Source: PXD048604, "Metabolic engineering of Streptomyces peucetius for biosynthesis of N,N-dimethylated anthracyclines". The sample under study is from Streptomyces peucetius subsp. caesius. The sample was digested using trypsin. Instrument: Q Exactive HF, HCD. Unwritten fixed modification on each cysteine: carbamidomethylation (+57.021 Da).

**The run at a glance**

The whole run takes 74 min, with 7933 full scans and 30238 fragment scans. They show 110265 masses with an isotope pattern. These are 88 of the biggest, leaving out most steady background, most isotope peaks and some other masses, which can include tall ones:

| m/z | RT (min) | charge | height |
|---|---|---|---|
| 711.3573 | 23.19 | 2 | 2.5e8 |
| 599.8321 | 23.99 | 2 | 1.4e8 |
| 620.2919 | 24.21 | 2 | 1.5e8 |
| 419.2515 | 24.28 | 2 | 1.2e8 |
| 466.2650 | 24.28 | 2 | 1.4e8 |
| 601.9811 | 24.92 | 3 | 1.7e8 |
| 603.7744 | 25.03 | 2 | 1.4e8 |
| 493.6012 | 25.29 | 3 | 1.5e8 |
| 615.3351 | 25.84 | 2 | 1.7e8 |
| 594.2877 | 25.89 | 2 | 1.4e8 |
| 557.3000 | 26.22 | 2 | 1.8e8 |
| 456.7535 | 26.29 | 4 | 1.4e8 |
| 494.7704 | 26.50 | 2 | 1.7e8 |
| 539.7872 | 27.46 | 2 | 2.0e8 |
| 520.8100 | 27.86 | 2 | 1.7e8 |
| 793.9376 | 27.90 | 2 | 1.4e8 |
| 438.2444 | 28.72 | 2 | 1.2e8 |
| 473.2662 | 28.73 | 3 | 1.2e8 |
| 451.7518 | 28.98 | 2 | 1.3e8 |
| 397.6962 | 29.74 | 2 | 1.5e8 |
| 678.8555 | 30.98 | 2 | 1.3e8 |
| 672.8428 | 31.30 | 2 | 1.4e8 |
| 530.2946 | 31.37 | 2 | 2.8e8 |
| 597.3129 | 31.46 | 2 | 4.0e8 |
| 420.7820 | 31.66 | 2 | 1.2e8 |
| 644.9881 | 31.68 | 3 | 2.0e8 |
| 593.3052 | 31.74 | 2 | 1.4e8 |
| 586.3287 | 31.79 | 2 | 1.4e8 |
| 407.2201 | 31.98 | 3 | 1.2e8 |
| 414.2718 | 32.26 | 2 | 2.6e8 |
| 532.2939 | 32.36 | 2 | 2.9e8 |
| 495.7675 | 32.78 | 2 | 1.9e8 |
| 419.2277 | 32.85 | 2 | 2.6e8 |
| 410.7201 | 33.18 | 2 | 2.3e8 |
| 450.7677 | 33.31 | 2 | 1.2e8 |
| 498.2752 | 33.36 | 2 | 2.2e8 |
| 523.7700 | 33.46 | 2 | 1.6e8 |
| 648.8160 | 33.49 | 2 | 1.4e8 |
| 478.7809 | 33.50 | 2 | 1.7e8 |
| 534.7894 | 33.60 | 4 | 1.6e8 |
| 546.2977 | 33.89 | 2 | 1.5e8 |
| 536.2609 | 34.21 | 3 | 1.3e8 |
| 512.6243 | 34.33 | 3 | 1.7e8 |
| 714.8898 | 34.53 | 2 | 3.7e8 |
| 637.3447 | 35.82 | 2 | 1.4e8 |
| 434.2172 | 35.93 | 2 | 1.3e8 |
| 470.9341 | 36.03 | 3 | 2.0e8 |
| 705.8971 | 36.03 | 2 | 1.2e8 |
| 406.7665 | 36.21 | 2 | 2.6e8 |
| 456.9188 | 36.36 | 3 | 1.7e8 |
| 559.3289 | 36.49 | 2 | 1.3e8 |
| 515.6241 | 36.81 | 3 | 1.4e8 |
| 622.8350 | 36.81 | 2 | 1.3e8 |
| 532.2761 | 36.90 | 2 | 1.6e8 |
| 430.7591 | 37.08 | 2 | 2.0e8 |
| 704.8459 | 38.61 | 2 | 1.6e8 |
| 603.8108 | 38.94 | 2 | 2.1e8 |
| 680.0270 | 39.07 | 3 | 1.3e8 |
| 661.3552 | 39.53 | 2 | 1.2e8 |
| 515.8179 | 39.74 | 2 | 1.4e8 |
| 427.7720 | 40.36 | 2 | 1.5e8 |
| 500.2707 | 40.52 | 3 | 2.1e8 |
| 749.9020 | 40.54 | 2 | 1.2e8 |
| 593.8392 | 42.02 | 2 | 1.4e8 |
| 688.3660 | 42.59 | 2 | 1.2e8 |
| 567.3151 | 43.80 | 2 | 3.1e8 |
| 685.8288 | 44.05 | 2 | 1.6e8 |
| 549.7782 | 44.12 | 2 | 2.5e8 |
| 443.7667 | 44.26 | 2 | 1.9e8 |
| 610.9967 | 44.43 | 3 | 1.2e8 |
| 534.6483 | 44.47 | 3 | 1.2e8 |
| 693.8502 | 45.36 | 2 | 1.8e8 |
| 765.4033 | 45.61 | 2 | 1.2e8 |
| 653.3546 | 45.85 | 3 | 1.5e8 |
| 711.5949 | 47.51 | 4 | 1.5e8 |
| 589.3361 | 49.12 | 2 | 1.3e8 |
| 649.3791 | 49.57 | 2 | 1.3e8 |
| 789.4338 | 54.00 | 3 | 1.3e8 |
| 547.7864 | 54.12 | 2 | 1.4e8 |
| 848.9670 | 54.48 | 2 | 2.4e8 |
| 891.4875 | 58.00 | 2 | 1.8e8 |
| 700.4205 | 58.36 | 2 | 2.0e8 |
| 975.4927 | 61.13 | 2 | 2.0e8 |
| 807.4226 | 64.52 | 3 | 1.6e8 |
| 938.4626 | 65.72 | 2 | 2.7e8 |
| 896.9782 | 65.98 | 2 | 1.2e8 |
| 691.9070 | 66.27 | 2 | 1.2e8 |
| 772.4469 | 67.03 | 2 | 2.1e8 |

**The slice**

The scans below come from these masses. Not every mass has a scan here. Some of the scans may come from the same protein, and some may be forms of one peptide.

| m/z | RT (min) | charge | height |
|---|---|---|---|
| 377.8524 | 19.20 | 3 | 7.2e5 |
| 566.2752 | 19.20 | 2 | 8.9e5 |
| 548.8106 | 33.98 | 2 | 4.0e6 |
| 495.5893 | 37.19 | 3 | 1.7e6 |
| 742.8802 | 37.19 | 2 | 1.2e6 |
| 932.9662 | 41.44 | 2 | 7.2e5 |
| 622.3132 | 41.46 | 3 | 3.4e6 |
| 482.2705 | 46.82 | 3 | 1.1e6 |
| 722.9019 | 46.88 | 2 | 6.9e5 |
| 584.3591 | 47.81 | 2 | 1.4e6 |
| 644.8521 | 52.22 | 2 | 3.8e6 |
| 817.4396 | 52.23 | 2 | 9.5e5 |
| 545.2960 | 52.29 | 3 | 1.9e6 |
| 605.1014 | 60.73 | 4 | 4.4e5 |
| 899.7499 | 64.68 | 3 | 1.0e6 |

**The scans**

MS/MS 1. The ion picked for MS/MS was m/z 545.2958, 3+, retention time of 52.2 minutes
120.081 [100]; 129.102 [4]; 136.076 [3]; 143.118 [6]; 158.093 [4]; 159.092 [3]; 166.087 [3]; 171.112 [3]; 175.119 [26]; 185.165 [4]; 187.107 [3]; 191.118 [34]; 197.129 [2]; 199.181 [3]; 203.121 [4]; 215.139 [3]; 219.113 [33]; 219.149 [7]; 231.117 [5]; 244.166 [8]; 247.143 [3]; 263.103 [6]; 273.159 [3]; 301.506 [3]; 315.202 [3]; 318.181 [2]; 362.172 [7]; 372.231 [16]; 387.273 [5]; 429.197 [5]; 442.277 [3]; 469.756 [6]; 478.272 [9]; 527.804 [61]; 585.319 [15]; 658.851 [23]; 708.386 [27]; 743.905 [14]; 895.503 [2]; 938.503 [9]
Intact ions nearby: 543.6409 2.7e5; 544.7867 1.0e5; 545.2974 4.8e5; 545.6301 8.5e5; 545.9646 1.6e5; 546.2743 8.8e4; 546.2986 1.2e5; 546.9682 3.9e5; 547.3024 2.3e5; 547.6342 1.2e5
Candidate peptides: {"FAVFDVPDRAELVR": "high, 99%"}
Fragment ions: {"120.08": "imm F", "143.12": "int(AV-28)", "158.09": "y(1)-17", "171.11": "int(AV)", "175.12": "y(1)", "191.12": "a(2)", "197.13": "int(VP)", "219.11": "b(2)", "219.15": "int(VF-28)", "247.14": "int(VF)", "263.10": "int(FD)", "318.18": "b(3)", "362.17": "int(VFD)", "372.23": "y(6)^2+", "387.27": "y(3)", "469.76": "y(8)-17^2+", "478.27": "y(8)^2+", "527.80": "y(9)^2+", "585.32": "y(10)^2+", "658.85": "y(11)^2+", "708.39": "y(12)^2+", "743.91": "y(13)^2+", "938.50": "y(8)-17"}

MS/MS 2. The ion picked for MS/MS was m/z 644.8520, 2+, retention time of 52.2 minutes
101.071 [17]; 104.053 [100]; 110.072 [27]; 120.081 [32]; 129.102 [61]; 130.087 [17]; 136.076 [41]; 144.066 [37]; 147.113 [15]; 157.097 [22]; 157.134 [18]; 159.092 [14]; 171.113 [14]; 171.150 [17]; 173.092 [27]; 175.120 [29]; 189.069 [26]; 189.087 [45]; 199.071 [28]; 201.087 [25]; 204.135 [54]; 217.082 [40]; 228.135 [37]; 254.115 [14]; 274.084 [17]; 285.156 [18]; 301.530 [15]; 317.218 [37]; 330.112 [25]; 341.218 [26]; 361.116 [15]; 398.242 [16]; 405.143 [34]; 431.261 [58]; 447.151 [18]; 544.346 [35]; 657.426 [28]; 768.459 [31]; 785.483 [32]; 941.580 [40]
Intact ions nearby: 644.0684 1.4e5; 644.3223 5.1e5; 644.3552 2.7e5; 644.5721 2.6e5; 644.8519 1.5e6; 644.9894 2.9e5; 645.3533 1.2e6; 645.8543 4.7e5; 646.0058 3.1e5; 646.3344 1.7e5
Candidate peptides: {"DTMGVQLINLGK": "high, 99%"}
Fragment ions: {"101.07": "imm Q", "104.05": "imm M", "129.10": "y(1)-18", "130.09": "y(1)-17", "147.11": "y(1)", "157.10": "int(GV)", "171.11": "int(LG)", "189.07": "int(MG)", "189.09": "a(2)", "199.07": "b(2)-18", "204.14": "y(2)", "217.08": "b(2)", "228.14": "int(VQ)", "285.16": "int(GVQ)", "317.22": "y(3)", "330.11": "b(3)-18", "341.22": "int(VQL)", "398.24": "int(GVQL)", "405.14": "b(4)", "431.26": "y(4)", "544.35": "y(5)", "657.43": "y(6)", "768.46": "y(7)-17", "785.48": "y(7)", "941.58": "y(9)"}

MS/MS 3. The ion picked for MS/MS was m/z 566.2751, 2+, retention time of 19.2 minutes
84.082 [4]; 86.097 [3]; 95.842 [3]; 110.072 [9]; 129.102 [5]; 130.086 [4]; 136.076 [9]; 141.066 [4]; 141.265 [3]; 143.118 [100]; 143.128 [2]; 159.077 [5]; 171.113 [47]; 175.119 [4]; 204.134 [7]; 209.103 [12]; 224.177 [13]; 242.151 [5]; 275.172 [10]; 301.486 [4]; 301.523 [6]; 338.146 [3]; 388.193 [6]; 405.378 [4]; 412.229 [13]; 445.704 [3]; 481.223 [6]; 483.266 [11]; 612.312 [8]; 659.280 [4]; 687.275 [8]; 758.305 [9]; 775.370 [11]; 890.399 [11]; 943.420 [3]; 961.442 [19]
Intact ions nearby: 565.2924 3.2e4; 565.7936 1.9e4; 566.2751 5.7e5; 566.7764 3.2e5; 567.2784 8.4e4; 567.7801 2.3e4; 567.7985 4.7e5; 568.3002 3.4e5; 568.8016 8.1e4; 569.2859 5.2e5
Candidate peptides: {"AVADYEAHAGK": "high, 99%"}
Fragment ions: {"84.08": "imm K-17", "110.07": "imm H", "129.10": "y(1)-18", "130.09": "y(1)-17", "136.08": "imm Y", "143.12": "a(2)", "171.11": "b(2)", "204.13": "y(2)", "209.10": "int(AH)", "242.15": "b(3)", "275.17": "y(3)", "338.15": "int(EAH)", "388.19": "y(7)^2+", "412.23": "y(4)", "445.70": "y(8)^2+", "481.22": "y(9)^2+", "483.27": "y(5)", "612.31": "y(6)", "775.37": "y(7)", "890.40": "y(8)", "943.42": "y(9)-18", "961.44": "y(9)"}

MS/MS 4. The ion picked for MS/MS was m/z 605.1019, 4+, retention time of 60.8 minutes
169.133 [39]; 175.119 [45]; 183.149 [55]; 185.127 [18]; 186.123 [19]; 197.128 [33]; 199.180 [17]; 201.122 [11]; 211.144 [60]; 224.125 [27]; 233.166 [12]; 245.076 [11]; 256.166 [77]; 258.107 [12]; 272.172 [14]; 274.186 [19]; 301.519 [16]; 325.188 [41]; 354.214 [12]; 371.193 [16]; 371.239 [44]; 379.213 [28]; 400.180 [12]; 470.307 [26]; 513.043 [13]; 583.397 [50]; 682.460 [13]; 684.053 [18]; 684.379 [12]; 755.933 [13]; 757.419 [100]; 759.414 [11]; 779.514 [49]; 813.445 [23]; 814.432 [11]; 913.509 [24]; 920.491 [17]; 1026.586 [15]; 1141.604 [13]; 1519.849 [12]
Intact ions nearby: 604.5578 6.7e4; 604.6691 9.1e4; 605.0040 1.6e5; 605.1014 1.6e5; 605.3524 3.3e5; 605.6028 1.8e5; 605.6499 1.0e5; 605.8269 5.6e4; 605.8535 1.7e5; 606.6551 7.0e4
Candidate peptides: {"AALLPLNVDALGKDLGVPKEEVR": "fairly high, 90%"}
Fragment ions: {"175.12": "y(1)", "256.17": "b(3)", "274.19": "y(2)", "325.19": "int(PLN)", "379.21": "y(6)^2+", "400.18": "int(NVDA)", "755.93": "y(14)^2+", "757.42": "y(6)", "813.45": "y(15)^2+", "913.51": "y(8)", "1026.59": "y(9)"}

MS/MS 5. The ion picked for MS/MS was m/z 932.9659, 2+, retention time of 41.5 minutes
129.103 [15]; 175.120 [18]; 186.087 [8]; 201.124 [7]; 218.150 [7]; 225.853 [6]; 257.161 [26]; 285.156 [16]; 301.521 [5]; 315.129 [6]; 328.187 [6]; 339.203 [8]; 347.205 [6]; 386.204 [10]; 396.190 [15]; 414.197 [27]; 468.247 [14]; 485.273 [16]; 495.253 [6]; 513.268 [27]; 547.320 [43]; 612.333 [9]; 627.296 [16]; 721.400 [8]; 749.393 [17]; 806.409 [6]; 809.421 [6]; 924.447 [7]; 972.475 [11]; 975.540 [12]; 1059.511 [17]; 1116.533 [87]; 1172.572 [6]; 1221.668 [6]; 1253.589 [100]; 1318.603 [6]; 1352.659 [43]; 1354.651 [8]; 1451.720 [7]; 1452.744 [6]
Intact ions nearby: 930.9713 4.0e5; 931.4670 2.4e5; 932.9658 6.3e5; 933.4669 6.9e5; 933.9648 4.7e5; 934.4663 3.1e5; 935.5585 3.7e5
Candidate peptides: {"AGGVEVVHGSYFDTVTAR": "high, 99%"}
Fragment ions: {"175.12": "y(1)", "186.09": "b(3)", "201.12": "int(TV)", "257.16": "a(4)", "285.16": "b(4)", "328.19": "int(VEV)", "347.21": "y(3)", "386.20": "a(5)", "396.19": "b(5)-18", "414.20": "b(5)", "485.27": "a(6)", "495.25": "b(6)-18", "513.27": "b(6)", "547.32": "y(5)", "612.33": "b(7)", "627.30": "y(11)^2+", "721.40": "a(8)", "749.39": "b(8)", "806.41": "b(9)", "809.42": "y(7)", "924.45": "p-17^2+", "972.48": "y(8)", "1059.51": "y(9)", "1116.53": "y(10)", "1253.59": "y(11)", "1318.60": "b(13)", "1352.66": "y(12)", "1451.72": "y(13)"}

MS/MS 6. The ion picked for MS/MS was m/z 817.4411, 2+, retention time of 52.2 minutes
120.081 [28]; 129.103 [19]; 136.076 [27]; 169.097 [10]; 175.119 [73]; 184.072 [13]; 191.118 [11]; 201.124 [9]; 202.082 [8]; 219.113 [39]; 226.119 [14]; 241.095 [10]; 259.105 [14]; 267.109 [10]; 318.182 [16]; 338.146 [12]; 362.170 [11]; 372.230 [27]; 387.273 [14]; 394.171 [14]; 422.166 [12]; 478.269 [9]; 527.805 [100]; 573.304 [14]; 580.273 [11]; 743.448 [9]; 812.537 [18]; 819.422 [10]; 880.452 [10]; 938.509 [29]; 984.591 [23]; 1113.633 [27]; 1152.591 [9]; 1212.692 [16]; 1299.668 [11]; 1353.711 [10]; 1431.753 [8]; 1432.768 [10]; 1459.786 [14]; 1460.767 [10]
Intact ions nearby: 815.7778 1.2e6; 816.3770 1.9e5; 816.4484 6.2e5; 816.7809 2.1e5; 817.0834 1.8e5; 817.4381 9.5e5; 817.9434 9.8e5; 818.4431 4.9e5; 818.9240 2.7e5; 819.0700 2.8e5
The same neutral mass as scan 1, in a different charge state and at about the same time. Shared peaks include scan 1's b(2), b(3), y(1), y(3), y(8)^2+ and y(9)^2+.
Candidate peptides: {"FAVFDVPDRAELVR": "high, 99%"}
Fragment ions: {"120.08": "imm F", "175.12": "y(1)", "191.12": "a(2)", "219.11": "b(2)", "318.18": "b(3)", "362.17": "int(VFD)", "387.27": "y(3)", "478.27": "y(8)^2+", "527.81": "y(9)^2+", "580.27": "b(5)", "743.45": "y(6)", "938.51": "y(8)-17", "1152.59": "y(10)-17", "1299.67": "y(11)-17"}

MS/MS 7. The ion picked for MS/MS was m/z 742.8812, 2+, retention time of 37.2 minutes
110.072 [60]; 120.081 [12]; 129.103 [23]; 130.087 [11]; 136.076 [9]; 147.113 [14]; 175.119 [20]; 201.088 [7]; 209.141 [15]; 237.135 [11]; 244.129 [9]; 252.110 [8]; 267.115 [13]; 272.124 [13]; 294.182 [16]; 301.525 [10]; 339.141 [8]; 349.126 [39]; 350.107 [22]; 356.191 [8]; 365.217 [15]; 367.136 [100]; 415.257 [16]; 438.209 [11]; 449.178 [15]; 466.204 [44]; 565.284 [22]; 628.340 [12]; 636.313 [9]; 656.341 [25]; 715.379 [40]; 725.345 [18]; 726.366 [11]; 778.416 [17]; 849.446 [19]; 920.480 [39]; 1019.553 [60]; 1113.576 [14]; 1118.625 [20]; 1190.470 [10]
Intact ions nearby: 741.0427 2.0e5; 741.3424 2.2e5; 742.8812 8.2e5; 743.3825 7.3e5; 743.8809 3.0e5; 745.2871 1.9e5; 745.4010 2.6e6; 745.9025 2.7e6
Candidate peptides: {"DNHVVAAGGVAEAFK": "high, 99%"}
Fragment ions: {"110.07": "imm H", "120.08": "imm F", "129.10": "y(1)-18", "130.09": "y(1)-17", "147.11": "y(1)", "201.09": "int(AE)", "209.14": "int(HV-28)", "237.14": "int(HV)", "252.11": "int(NH)", "272.12": "int(AEA)", "294.18": "y(2)", "339.14": "a(3)", "349.13": "b(3)-18", "350.11": "b(3)-17", "365.22": "y(3)", "367.14": "b(3)", "438.21": "a(4)", "449.18": "b(4)-17", "466.20": "b(4)", "565.28": "b(5)", "628.34": "y(13)^2+", "636.31": "b(6)", "778.42": "y(8)", "849.45": "y(9)", "920.48": "y(10)", "1019.55": "y(11)", "1118.63": "y(12)"}

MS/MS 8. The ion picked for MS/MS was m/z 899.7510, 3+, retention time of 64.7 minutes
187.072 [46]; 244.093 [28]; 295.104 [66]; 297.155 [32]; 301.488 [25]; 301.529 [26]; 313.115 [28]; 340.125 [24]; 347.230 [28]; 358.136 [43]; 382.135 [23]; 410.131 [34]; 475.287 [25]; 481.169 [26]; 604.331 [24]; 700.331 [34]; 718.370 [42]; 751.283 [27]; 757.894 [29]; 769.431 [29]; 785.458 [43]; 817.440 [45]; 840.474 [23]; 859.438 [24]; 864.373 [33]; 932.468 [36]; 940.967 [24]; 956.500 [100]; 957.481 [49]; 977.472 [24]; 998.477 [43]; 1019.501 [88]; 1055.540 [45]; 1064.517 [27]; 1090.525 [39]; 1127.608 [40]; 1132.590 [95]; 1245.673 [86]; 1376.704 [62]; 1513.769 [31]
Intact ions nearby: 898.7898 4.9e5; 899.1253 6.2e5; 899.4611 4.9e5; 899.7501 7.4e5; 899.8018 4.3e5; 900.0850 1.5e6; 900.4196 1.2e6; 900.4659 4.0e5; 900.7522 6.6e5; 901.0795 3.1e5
Candidate peptides: {"ADGNCAIDYGFHMILSDVNEQSLK": "high, 99%"}
Fragment ions: {"187.07": "b(2)", "244.09": "b(3)", "340.13": "b(4)-18", "347.23": "y(3)", "358.14": "b(4)", "475.29": "y(4)", "604.33": "y(5)", "718.37": "y(6)", "817.44": "y(7)", "859.44": "y(15)^2+", "932.47": "y(8)", "940.97": "y(16)^2+", "998.48": "y(17)^2+", "1019.50": "y(9)", "1090.53": "y(19)^2+", "1132.59": "y(10)", "1245.67": "y(11)", "1376.70": "y(12)", "1513.77": "y(13)"}

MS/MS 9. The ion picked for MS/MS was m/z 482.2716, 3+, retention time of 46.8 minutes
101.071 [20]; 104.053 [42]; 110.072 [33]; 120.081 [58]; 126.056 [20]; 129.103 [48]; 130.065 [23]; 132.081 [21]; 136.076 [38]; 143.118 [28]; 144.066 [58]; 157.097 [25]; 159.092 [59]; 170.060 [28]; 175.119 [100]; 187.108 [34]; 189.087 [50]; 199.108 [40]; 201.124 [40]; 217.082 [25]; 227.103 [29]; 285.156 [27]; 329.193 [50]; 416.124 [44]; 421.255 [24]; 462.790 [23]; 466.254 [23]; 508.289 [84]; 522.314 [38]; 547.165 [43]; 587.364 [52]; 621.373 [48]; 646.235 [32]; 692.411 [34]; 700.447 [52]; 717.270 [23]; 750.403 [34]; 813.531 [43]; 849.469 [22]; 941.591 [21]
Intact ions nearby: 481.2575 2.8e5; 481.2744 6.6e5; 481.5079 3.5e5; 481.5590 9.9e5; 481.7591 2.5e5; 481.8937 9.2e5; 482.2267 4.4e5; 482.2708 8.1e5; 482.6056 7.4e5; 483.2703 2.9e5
Against scan 2, this peptide measures about 156.10 Da heavier. The peaks in common include that scan's b(2). Shifted by that mass: that scan's y(4) to 587.36 (y(5) here), y(5) to 700.45 (y(6) here), y(6) to 813.53 (y(7) here), y(7) to 941.59 (y(8) here).
Candidate peptides: {"DTMGVQLINLGKR": "high, 99%"}
Fragment ions: {"101.07": "imm Q", "104.05": "imm M", "175.12": "y(1)", "189.09": "a(2)", "217.08": "b(2)", "285.16": "int(GVQ)", "462.79": "y(8)-17^2+", "587.36": "y(5)", "700.45": "y(6)", "813.53": "y(7)", "941.59": "y(8)"}

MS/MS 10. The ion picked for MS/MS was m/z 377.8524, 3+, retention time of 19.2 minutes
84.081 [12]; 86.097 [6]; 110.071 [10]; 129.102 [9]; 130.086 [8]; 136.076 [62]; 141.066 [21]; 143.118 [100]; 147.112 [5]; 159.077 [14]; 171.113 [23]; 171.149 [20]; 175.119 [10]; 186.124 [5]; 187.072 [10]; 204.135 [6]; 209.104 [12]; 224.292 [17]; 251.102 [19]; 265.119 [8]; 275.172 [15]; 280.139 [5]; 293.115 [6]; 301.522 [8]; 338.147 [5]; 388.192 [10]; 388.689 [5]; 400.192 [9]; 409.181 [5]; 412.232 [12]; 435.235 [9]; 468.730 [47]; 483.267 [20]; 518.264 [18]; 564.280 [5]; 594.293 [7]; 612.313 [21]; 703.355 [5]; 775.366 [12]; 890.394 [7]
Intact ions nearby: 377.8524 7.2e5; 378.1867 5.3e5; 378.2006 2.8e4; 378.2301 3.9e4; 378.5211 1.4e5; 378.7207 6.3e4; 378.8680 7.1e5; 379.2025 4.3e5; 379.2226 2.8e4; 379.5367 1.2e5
The same neutral mass as scan 3, at another charge and at about the same time. Shared peaks include that scan's y(2), y(3), y(4), y(5), y(6), y(7), y(7)^2+ and y(8).
Candidate peptides: {"AVADYEAHAGK": "high, 99%"}
Fragment ions: {"84.08": "imm K-17", "110.07": "imm H", "129.10": "y(1)-18", "130.09": "y(1)-17", "136.08": "imm Y", "143.12": "a(2)", "147.11": "y(1)", "159.08": "int(AD-28)", "171.11": "b(2)", "186.12": "y(2)-18", "187.07": "int(AD)", "204.14": "y(2)", "209.10": "int(AH)", "265.12": "int(YE-28)", "275.17": "y(3)", "280.14": "int(AHA)", "293.12": "int(YE)", "338.15": "int(EAH)", "388.19": "y(7)^2+", "409.18": "int(EAHA)", "412.23": "y(4)", "483.27": "y(5)", "594.29": "y(6)-18", "612.31": "y(6)", "775.37": "y(7)", "890.39": "y(8)"}

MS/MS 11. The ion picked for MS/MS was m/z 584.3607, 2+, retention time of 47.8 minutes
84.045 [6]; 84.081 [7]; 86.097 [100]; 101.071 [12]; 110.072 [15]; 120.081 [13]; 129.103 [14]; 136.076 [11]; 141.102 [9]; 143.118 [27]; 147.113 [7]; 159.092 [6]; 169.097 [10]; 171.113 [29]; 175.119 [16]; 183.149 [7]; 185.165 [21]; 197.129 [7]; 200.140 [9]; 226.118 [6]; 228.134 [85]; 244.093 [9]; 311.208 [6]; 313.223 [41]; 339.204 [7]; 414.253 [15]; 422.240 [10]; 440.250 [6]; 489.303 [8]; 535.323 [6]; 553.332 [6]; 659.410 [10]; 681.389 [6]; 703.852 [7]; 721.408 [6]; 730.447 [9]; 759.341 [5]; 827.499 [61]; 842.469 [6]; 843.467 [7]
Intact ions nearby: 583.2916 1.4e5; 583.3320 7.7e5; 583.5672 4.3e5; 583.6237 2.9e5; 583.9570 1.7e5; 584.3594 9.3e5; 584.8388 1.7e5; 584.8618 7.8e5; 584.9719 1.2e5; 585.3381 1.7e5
Candidate peptides: {"LGGLPAGLTLQK": "high, 99%"}
Fragment ions: {"84.05": "imm Q-17", "84.08": "imm K-17", "86.10": "imm L/I", "101.07": "imm Q", "129.10": "y(1)-18", "141.10": "int(PA-28)", "143.12": "a(2)", "147.11": "y(1)", "169.10": "int(PA)", "171.11": "b(2)", "200.14": "a(3)", "226.12": "int(PAG)", "228.13": "b(3)", "339.20": "int(GLPA)", "414.25": "y(8)^2+", "440.25": "int(PAGLT)", "489.30": "y(4)", "553.33": "int(PAGLTL)", "659.41": "y(6)", "730.45": "y(7)", "827.50": "y(8)"}

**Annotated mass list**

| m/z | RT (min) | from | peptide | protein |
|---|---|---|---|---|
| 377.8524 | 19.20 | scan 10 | AVADYEAHAGK | - |
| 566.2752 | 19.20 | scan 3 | AVADYEAHAGK | - |
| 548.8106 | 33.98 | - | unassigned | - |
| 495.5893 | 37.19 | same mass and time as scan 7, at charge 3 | DNHVVAAGGVAEAFK | - |
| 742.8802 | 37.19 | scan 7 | DNHVVAAGGVAEAFK | - |
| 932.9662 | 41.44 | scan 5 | AGGVEVVHGSYFDTVTAR | - |
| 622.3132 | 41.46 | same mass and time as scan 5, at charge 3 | AGGVEVVHGSYFDTVTAR | - |
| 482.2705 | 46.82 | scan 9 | DTMGVQLINLGKR | gyrA |
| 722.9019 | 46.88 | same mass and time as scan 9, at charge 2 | DTMGVQLINLGKR | gyrA |
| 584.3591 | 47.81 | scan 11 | LGGLPAGLTLQK | - |
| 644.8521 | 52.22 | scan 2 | DTMGVQLINLGK | gyrA |
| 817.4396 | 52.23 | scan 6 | FAVFDVPDRAELVR | - |
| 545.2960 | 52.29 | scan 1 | FAVFDVPDRAELVR | - |
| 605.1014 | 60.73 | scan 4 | AALLPLNVDALGKDLGVPKEEVR | - |
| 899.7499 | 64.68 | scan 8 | ADGNCAIDYGFHMILSDVNEQSLK | - |

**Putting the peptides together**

- Scans 2 and 9: 2 peptides of DNA gyrase subunit A (gyrA, A0ABY6I8N7). These scans cover residues 809-821 of its 867 residues.